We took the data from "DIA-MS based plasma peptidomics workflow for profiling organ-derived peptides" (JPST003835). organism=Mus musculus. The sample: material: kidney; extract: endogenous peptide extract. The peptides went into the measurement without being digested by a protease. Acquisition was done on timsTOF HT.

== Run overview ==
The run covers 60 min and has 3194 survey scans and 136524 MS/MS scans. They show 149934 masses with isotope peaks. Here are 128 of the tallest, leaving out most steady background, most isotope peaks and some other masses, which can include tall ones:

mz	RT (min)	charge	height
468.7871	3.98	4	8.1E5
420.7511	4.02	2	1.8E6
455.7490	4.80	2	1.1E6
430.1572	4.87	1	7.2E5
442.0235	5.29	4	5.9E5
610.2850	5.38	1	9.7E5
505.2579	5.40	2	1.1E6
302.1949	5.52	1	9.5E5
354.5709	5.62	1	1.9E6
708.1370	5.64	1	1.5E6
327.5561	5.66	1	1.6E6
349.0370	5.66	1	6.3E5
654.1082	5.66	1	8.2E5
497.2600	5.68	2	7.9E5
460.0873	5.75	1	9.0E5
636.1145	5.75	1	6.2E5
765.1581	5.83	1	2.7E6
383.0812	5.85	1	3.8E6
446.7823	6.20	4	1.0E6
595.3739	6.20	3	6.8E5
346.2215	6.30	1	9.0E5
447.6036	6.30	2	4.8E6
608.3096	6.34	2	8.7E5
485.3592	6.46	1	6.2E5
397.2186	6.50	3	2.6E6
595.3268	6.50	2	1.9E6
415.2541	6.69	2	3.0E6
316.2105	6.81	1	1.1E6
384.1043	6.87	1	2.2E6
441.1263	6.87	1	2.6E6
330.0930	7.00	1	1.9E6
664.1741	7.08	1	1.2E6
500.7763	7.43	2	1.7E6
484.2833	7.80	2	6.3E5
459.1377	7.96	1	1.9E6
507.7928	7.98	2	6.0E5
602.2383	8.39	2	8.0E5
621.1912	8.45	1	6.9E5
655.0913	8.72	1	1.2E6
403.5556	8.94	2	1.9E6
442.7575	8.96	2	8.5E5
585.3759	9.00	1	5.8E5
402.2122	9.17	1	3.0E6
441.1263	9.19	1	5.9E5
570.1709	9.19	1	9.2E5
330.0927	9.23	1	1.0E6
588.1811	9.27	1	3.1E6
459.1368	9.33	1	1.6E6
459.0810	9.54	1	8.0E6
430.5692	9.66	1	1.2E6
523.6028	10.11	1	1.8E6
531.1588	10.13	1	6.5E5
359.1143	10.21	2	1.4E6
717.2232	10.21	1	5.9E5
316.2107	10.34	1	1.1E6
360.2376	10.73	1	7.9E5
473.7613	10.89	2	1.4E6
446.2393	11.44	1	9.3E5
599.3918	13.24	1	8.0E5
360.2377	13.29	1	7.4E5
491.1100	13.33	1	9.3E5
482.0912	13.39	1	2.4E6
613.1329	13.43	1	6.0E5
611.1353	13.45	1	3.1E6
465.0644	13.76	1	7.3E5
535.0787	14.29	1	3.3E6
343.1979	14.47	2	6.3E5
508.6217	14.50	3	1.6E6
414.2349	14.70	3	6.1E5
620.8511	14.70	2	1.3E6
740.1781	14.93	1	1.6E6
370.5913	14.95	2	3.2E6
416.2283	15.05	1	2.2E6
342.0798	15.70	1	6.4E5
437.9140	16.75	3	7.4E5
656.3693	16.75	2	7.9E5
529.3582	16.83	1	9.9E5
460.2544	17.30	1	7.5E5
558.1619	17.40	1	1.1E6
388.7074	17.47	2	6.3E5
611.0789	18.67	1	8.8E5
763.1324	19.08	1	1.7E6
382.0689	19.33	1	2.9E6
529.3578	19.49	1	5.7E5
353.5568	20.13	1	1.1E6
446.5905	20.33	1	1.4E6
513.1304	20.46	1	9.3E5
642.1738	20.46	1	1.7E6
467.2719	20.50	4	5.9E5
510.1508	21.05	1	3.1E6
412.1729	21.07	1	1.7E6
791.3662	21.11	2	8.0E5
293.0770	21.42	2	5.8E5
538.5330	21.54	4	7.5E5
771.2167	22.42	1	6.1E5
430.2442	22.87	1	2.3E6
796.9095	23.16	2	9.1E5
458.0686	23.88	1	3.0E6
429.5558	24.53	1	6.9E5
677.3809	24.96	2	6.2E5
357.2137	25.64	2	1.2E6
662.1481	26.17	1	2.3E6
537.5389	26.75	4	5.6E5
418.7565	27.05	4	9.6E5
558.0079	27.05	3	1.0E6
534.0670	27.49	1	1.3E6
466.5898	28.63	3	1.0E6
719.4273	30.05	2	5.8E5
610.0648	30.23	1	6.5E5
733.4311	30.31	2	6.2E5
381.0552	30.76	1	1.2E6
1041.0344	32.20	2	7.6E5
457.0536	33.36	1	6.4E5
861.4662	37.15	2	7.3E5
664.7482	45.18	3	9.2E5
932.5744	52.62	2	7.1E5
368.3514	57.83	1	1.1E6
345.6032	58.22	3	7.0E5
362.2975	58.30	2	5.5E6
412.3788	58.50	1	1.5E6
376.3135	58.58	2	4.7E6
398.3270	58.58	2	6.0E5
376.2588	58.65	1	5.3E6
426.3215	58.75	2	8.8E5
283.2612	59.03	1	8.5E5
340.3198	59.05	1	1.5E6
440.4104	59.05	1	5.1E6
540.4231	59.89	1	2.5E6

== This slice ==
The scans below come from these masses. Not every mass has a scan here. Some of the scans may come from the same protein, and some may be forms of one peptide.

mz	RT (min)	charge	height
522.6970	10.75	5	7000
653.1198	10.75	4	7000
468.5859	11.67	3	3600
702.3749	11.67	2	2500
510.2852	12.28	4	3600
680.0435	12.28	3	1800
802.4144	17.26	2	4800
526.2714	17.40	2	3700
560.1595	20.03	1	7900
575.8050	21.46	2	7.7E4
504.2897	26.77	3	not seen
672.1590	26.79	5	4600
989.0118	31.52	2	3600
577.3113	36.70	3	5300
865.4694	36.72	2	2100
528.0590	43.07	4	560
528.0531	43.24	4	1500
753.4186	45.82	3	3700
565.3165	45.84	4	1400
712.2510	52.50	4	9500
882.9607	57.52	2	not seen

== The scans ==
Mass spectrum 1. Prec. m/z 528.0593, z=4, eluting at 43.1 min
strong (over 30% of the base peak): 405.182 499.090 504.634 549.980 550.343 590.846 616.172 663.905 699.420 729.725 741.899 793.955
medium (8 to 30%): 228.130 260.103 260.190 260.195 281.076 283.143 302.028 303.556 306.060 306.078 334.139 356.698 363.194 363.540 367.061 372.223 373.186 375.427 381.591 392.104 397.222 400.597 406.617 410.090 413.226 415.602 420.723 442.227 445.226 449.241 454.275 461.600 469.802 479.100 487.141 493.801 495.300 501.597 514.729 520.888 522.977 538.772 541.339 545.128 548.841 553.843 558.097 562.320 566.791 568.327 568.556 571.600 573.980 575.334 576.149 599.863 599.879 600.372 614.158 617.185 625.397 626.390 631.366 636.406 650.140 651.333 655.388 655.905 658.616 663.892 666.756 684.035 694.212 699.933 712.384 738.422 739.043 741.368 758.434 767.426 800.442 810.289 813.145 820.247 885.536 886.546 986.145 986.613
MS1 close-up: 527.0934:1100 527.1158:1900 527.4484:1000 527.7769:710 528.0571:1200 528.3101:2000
Potential peptides:
1. MAIPLWAGAVITGFRHKLK, 0.90
Peak identities: {"y2": 260.195, "b4": 413.226, "y8++": 493.801, "y18++++": 495.300, "y9-H2O++": 541.339, "y9++": 550.343, "y10++": 599.879, "y11-H2O++": 626.390, "y12-NH3++": 655.388, "y12++": 663.905, "y13++": 699.420, "b6": 712.384, "y7": 885.536}

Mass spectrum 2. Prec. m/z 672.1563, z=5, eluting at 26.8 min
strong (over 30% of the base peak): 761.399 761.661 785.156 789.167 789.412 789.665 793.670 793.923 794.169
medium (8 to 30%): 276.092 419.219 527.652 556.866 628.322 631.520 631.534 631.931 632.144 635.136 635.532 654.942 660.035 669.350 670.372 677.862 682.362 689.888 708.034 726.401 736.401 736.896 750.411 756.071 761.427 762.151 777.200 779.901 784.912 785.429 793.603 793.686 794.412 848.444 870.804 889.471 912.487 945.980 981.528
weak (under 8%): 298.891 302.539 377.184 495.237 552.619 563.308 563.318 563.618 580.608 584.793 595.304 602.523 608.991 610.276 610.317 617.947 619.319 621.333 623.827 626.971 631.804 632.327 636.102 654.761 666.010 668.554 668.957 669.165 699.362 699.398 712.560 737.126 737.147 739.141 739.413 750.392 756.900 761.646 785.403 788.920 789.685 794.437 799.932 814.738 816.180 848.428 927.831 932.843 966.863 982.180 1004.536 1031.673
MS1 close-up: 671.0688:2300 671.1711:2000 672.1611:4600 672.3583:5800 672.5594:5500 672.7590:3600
Potential peptides: no peptide assigned

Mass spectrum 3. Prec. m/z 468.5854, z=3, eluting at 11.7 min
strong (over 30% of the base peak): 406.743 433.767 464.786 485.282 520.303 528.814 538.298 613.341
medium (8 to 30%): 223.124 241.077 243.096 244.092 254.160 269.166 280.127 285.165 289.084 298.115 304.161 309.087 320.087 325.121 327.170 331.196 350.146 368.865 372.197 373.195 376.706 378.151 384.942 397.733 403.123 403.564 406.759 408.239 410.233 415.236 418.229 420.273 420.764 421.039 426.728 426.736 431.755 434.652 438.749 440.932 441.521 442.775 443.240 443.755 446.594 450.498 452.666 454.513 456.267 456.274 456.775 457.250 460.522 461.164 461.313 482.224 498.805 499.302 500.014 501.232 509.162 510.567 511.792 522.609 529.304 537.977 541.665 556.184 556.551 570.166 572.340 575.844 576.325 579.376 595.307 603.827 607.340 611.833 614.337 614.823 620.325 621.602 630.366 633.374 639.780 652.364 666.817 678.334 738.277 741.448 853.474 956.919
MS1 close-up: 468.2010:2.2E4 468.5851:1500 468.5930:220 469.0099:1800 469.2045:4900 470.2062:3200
Potential peptides:
1. RQSLQKAVQQSM, 0.99
Peak identities: {"b2": 285.165, "b3": 372.197, "b7-H2O++": 397.733, "b7++": 406.743, "b8++": 456.274, "b8++ isotope": 456.775, "b4": 485.282, "b9-NH3++": 511.792, "b9++": 520.303, "b5": 613.341}

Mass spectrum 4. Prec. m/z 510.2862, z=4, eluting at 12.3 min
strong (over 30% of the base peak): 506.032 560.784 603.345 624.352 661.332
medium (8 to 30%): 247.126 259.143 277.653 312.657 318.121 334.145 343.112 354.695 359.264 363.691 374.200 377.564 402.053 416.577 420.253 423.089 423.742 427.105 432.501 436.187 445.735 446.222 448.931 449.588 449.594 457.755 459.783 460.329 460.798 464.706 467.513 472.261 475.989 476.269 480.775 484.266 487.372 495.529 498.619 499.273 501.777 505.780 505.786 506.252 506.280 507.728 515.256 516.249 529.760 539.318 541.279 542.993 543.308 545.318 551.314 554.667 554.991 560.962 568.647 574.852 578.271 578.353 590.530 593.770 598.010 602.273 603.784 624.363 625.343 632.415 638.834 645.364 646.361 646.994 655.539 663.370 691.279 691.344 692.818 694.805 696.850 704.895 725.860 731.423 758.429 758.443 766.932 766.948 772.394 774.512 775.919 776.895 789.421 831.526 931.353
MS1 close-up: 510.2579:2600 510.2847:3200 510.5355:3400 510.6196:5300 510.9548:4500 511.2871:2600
Potential peptides:
1. TEFKANAEKTSGSSIKIVK, 0.99
Peak identities: {"y3": 359.264, "b10+++": 374.200, "b8++": 446.222, "y9++": 459.783, "precursor-H2O++++": 505.780, "precursor-NH3++++": 506.032, "b4": 506.252, "precursor-NH3++++ isotope": 506.280, "b10++": 560.784, "y17+++": 603.345, "y18+++": 646.361, "b6": 691.344, "y14++": 731.423, "y15-NH3++": 758.429, "y15++": 766.932, "y7": 774.512, "y8": 831.526}

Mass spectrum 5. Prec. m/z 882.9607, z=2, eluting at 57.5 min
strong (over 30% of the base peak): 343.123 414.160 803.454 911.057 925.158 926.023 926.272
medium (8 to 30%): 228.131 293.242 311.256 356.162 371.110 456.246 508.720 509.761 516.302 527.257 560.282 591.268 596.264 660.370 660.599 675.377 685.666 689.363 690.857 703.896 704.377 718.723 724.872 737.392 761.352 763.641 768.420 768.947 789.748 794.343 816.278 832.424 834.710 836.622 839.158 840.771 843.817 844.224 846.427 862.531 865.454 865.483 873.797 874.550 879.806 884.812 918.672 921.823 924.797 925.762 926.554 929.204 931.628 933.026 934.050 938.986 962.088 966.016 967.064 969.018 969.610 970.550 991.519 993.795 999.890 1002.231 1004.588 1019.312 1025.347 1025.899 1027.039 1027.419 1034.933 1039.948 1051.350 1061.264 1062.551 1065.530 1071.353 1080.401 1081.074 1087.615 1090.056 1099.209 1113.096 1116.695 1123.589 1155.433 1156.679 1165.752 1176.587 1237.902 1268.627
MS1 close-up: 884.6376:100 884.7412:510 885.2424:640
Potential peptides:
1. (ac)-GDQALSFLKDFLAGGIA, 0.90
Peak identities: {"b3": 343.123, "b4": 414.160, "b6-H2O": 596.264, "b12++": 689.363, "b13++": 724.872, "b7": 761.352, "y10": 1004.588}

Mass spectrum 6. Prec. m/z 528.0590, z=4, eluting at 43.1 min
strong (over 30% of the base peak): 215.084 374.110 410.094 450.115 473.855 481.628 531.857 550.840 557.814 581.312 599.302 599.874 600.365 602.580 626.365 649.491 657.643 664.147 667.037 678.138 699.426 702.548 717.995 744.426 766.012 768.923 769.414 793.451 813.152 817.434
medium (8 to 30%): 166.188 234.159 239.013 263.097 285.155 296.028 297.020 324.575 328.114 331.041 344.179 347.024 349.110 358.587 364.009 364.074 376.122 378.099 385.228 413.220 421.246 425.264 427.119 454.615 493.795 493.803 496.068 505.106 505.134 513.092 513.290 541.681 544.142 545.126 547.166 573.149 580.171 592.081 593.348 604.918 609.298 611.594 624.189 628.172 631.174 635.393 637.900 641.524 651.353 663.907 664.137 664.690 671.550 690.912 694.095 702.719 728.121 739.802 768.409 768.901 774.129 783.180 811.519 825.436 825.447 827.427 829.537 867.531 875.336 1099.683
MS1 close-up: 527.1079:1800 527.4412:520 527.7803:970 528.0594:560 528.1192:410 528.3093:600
Same precursor as scan 1 and at about the same time. Recurring here: that scan's b4, y8++, y10++, y12++ and y13++.
Potential peptides:
1. MAIPLWAGAVITGFRHKLK, 0.90
Peak identities: {"a4": 385.228, "b4": 413.220, "y8++": 493.795, "y10++": 599.874, "y11++": 635.393, "y12++": 663.907, "y13-NH3++": 690.912, "y13++": 699.426, "y9": 1099.683}

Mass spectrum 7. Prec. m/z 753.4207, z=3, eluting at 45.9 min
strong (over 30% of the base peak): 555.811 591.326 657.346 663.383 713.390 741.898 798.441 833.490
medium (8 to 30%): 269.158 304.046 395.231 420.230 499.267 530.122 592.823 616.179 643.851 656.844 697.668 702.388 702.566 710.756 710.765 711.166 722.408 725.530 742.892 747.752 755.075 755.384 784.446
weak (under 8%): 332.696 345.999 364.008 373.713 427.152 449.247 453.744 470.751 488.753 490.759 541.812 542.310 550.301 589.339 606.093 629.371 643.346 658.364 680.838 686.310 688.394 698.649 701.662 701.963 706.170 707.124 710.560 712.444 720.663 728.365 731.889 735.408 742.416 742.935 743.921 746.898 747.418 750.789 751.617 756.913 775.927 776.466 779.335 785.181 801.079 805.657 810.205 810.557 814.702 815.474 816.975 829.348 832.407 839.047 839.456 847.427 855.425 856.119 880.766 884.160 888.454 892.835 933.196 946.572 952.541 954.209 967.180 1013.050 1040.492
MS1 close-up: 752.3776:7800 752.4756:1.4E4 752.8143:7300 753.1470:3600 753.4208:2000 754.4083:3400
Potential peptides:
1. AVREVFHTGLAMLGLPPLSHI, 0.99
Peak identities: {"y2": 269.158, "internal-PPLS": 395.231, "b7++": 420.230, "b8++": 470.751, "b9-NH3++": 490.759, "b9++": 499.267, "b10++": 555.811, "b11++": 591.326, "b12++": 656.844, "y6": 663.383, "b6": 702.388, "b13++": 713.390, "b14++": 741.898, "precursor-H2O+++": 747.418, "precursor-NH3+++": 747.752, "y7": 776.466, "b15++": 798.441, "y8-H2O": 815.474, "y8": 833.490, "b7": 839.456, "y9": 946.572}

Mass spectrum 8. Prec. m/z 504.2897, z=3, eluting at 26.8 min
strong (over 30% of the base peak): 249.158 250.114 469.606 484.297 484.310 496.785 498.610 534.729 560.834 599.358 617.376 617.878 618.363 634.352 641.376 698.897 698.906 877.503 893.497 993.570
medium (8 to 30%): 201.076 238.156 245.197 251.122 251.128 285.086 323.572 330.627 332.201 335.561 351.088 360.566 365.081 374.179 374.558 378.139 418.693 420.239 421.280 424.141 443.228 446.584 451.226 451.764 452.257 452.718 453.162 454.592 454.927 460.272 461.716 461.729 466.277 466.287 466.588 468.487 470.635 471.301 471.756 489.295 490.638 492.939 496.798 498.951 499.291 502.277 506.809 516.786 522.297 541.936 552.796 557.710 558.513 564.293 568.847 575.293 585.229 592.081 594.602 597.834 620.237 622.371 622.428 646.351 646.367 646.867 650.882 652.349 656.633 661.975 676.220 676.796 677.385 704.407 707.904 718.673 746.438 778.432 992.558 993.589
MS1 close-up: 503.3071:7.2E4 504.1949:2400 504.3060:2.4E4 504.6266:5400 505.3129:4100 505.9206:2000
Potential peptides:
1. NYLKVFFQRAKP, 0.99
Peak identities: {"a2": 250.114, "y11+++": 466.277, "y4": 471.301, "internal-QRAK": 484.297, "y8++": 496.785, "precursor-NH3+++": 498.610, "y9++": 560.834, "y5": 599.358, "y10++": 617.376, "y10++ isotope": 617.878, "b5": 618.363, "b10++": 634.352, "y11++": 698.906, "y6": 746.438, "y7": 893.497, "y8": 992.558}

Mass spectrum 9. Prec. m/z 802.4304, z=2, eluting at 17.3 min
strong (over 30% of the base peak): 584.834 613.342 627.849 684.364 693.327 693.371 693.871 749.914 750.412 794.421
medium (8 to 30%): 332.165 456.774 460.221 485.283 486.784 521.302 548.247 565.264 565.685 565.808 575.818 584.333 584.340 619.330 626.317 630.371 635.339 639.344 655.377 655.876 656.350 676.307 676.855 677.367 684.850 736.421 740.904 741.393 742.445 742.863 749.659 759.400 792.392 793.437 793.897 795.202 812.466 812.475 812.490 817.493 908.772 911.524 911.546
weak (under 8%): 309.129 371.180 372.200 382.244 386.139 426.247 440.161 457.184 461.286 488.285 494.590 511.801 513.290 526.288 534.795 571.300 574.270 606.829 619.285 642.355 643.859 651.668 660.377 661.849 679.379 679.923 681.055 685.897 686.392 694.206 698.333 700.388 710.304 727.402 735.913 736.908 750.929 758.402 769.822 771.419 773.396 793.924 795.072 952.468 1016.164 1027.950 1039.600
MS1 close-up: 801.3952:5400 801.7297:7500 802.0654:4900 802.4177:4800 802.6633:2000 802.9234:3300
Compared with scan 3, the neutral mass is about 200.11 Da heavier. Shared peaks include that scan's b3, b4 and b5.
Potential peptides:
1. RQSLQKAVQQSMLS, 0.99
Peak identities: {"y3-H2O": 332.165, "b3": 372.200, "internal-QSML": 460.221, "b4": 485.283, "y5": 565.264, "b10-NH3++": 575.818, "b10++": 584.333, "b5": 613.342, "b11-NH3++": 619.330, "b11++": 627.849, "b12-H2O++": 684.364, "b12-NH3++": 684.850, "y6": 693.327, "b12++": 693.371, "b12++ isotope": 693.871, "b13-H2O++": 740.904, "b13-NH3++": 741.393, "b13++": 749.914, "b13++ isotope": 750.412, "y7": 792.392, "precursor-NH3++": 793.924, "b7": 812.475, "b8": 911.546, "b9": 1039.600}

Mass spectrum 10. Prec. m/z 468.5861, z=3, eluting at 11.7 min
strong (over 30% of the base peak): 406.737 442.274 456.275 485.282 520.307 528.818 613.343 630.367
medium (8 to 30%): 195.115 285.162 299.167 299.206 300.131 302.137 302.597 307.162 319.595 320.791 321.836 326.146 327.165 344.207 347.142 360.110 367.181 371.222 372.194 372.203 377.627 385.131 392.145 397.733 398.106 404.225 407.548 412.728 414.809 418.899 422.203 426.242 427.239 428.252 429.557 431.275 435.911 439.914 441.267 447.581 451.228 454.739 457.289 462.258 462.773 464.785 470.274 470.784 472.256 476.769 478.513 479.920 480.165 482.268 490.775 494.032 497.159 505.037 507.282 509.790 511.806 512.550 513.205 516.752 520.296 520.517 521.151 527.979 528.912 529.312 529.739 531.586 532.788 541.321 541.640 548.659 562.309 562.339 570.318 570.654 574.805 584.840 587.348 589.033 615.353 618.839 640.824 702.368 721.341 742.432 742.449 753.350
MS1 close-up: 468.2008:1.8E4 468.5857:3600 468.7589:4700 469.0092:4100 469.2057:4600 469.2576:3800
Same precursor as scan 3 and at about the same time. Shared peaks include scan 3's b2, b3, b4, b5, b7++, b8++ and b9++.
Potential peptides:
1. RQSLQKAVQQSM, 0.99
Peak identities: {"b2": 285.162, "internal-KAV": 299.206, "a3": 344.207, "y3-H2O": 347.142, "b6++": 371.222, "b3": 372.203, "b7-H2O++": 397.733, "b7++": 406.737, "y8-H2O++": 451.228, "b8++": 456.275, "a4": 457.289, "b4": 485.282, "b9++": 520.307, "b5": 613.343, "b11-H2O++": 618.839}

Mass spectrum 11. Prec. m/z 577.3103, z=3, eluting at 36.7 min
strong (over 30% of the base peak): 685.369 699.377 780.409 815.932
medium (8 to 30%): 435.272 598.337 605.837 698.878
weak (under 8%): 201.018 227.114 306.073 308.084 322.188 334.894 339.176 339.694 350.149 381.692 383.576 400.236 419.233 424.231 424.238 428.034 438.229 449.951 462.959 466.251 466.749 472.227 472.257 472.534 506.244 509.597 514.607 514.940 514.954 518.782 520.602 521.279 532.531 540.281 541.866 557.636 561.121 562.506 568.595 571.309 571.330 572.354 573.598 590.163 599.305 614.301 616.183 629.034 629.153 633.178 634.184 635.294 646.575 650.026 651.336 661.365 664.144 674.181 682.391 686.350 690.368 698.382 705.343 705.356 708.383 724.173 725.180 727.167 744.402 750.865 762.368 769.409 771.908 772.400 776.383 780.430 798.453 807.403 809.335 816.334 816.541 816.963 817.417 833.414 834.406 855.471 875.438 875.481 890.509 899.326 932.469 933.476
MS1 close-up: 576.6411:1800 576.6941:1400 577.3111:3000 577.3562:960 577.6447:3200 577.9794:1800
Potential peptides:
1. VAYWRQAGLSYIRF, 0.99
Peak identities: {"y2": 322.188, "internal-YW": 350.149, "y7-H2O++": 419.233, "y3": 435.272, "b7++": 438.229, "y11+++": 466.251, "b8++": 466.749, "y9-H2O++": 518.782, "precursor-H2O+++": 571.309, "y4": 598.337, "y10++": 605.837, "y5": 685.369, "y11-NH3++": 690.368, "y11++": 698.878, "y12-NH3++": 771.908, "y12++": 780.409, "y6-H2O": 780.430, "y6": 798.453, "y13-NH3++": 807.403, "y13++": 815.932, "y7": 855.471, "b7": 875.438, "b8": 932.469, "b8 isotope": 933.476}

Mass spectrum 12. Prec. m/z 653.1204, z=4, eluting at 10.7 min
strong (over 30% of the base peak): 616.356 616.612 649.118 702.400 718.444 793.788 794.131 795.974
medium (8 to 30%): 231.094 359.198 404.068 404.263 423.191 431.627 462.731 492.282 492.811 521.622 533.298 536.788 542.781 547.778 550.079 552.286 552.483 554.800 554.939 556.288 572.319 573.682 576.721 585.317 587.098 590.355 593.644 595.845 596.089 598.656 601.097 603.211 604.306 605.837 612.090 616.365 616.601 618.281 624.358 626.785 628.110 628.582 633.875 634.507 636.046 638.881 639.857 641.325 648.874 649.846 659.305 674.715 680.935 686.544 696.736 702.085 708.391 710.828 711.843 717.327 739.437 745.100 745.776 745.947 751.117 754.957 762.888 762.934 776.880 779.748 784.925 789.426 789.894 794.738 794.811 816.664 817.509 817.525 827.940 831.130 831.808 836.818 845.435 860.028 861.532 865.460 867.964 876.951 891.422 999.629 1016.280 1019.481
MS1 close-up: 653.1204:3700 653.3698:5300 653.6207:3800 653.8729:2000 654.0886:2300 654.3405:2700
Potential peptides:
1. TEFKANAEKTSGSSIKIVKVSKKE, 0.90
Peak identities: {"b2": 231.094, "y16+++": 573.682, "y5": 590.355, "b11++": 604.306, "precursor-NH3++++": 648.874, "b14-H2O++": 710.828, "y6": 718.444, "y22+++": 793.788, "y15++": 795.974, "y7": 817.509, "y23+++": 836.818, "y16++": 860.028, "b8": 891.422}

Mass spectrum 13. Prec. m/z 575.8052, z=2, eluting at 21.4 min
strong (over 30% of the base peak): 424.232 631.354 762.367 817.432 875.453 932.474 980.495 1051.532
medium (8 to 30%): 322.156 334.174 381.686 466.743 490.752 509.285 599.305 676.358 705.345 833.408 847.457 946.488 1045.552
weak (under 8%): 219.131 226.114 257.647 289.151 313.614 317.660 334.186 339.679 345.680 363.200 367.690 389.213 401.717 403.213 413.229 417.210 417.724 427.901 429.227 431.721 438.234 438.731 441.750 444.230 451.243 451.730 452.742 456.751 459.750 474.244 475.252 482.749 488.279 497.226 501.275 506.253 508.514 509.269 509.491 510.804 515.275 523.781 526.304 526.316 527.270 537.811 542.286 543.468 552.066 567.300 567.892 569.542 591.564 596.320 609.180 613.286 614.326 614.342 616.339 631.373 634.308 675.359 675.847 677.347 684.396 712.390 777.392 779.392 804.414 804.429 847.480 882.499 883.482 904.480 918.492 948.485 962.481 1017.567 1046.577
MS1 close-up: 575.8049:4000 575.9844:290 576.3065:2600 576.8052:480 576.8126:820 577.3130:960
Relative to scan 11, the neutral mass is about 579.31 Da lighter. Shared peaks include that scan's b7, b7++, b8 and b8++. Moved by the same mass, divided by the ion's charge: scan 11's y12++ to 490.752 (y8++ here).
Potential peptides:
1. VAYWRQAGLS, 0.99
Peak identities: {"y2": 219.131, "b3": 334.174, "internal-RQAG": 413.229, "b7-H2O++": 429.227, "b7++": 438.234, "b8++": 466.743, "y5": 475.252, "y8++": 490.752, "internal-YWR": 506.253, "internal-WRQA": 542.286, "y6-NH3": 614.326, "y6": 631.354, "internal-YWRQ": 634.308, "b5": 676.358, "b6": 804.414, "y7": 817.432, "a7": 847.457, "b7": 875.453, "a8": 904.480, "b8": 932.474, "y8-H2O": 962.481, "y8": 980.495, "a9": 1017.567, "b9": 1045.552, "y9": 1051.532}

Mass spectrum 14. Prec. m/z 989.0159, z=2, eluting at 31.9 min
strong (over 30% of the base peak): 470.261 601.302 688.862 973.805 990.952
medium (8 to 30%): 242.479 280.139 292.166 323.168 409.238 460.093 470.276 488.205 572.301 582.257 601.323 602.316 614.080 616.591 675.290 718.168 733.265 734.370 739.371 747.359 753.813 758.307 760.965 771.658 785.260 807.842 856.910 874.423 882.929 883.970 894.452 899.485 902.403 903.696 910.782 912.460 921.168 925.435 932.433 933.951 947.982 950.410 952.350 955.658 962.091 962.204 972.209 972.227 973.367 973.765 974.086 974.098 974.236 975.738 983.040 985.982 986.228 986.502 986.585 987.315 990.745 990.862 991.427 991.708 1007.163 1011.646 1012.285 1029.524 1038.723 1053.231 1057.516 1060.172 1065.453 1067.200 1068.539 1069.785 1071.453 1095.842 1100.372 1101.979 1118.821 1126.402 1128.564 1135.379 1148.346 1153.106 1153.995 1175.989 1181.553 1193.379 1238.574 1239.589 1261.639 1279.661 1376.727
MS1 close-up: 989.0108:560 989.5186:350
Potential peptides:
1. IVQEMPPQSPANIYYKV, 0.90
Peak identities: {"y3": 409.238, "b4": 470.261, "y4": 572.301, "b5": 601.302, "y12++": 688.862, "y15-NH3++": 874.423, "y15++": 882.929, "y11-H2O": 1261.639, "y11": 1279.661, "y12": 1376.727}

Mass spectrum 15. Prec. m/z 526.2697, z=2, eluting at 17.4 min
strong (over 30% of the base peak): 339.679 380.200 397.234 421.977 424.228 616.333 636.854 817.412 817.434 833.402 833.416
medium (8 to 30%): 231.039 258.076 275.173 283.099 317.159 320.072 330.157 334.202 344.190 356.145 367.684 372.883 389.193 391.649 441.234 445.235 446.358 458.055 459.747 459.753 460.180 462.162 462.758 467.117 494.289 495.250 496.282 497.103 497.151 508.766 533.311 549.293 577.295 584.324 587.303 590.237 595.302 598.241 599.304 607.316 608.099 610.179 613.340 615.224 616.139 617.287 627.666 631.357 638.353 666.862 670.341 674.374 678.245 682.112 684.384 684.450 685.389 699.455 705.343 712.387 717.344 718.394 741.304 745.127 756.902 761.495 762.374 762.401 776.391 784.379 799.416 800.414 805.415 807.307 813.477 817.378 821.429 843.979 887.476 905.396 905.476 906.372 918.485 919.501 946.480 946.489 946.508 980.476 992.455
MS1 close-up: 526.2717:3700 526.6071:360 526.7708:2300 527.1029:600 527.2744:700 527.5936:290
Against scan 13, this peptide measures about 99.07 Da lighter. Recurring here: scan 13's y6, y7 and y8. Moved by the same mass: that scan's b5 to 577.295 (b4 here), b6 to 705.343 (b5 here), b7 to 776.391 (b6 here), b8 to 833.402 (b7 here), b9 to 946.489 (b8 here).
Potential peptides:
1. AYWRQAGLS, 0.99
Peak identities: {"a4": 549.293, "b4": 577.295, "y6-H2O": 613.340, "y6": 631.357, "b5": 705.343, "b6": 776.391, "y7-H2O": 799.416, "y7-NH3": 800.414, "a7": 805.415, "y7": 817.434, "b7": 833.402, "b8": 946.489, "y8": 980.476}

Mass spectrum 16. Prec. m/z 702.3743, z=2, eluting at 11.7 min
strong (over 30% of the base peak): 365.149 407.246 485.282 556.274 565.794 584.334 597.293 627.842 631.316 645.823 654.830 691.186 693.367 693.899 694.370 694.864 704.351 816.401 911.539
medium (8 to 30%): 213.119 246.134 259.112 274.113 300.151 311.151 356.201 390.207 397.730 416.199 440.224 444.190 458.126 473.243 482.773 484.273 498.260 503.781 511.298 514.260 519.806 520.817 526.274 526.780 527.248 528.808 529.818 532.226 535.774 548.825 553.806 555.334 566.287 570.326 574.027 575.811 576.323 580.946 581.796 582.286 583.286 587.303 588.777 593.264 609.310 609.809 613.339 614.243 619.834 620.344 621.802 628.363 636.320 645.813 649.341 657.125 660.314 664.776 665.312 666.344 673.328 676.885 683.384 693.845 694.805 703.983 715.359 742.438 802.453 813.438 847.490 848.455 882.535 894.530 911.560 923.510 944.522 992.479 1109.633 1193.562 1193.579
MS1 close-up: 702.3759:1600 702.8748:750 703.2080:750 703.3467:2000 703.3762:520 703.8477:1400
Against scan 9, the neutral mass is about 200.11 Da lighter. Shared peaks include that scan's b4, b5, b8, b10++ and b11++. Moved by the same mass: scan 9's y5 to 365.149 (y3 here).
Potential peptides:
1. RQSLQKAVQQSM, 0.90
Peak identities: {"y3": 365.149, "b7-H2O++": 397.730, "b4": 485.282, "b9-H2O++": 511.298, "b10-NH3++": 575.811, "b10++": 584.334, "b5": 613.339, "b11++": 627.842, "precursor-H2O++": 693.367, "b8": 911.539}

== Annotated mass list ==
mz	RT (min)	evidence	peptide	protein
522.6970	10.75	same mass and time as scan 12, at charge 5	TEFKANAEKTSGSSIKIVKVSKKE	Atp5f1e
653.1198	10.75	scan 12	TEFKANAEKTSGSSIKIVKVSKKE	Atp5f1e
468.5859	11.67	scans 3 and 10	RQSLQKAVQQSM	Tax1bp3
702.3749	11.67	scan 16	RQSLQKAVQQSM	Tax1bp3
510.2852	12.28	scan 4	TEFKANAEKTSGSSIKIVK	Atp5f1e
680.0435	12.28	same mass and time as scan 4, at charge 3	TEFKANAEKTSGSSIKIVK	Atp5f1e
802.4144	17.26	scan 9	RQSLQKAVQQSMLS	Tax1bp3
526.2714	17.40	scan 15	AYWRQAGLS	Atp5f1e
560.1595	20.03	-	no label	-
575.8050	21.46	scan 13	VAYWRQAGLS	Atp5f1e
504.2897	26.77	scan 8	NYLKVFFQRAKP	Xpot
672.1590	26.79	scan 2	no label	-
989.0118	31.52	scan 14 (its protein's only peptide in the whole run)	IVQEMPPQSPANIYYKV	Efnb1 (or a close relative) (rests on one peptide)
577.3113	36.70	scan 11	VAYWRQAGLSYIRF	Atp5f1e
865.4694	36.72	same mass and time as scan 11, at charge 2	VAYWRQAGLSYIRF	Atp5f1e
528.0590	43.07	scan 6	MAIPLWAGAVITGFRHKLK	Mtatp6
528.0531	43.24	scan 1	MAIPLWAGAVITGFRHKLK	Mtatp6
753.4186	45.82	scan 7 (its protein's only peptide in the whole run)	AVREVFHTGLAMLGLPPLSHI	Dalrd3 (rests on one peptide)
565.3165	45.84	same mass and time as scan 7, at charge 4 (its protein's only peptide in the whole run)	AVREVFHTGLAMLGLPPLSHI	Dalrd3 (rests on one peptide)
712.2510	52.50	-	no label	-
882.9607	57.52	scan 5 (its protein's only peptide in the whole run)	(ac)-GDQALSFLKDFLAGGIA	Slc25a4 (rests on one peptide)

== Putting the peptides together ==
- Scans 3, 9, 10 and 16: 2 peptides of Tax1-binding protein 3 (Tax1bp3, Q9DBG9). These scans cover residues 111-124 of its 124 residues.
- Scans 4, 11, 12, 13 and 15: 5 peptides of ATP synthase F(1) complex subunit epsilon, mitochondrial (Atp5f1e, P56382). These scans cover residues 2-15 and 29-52 of its 52 residues.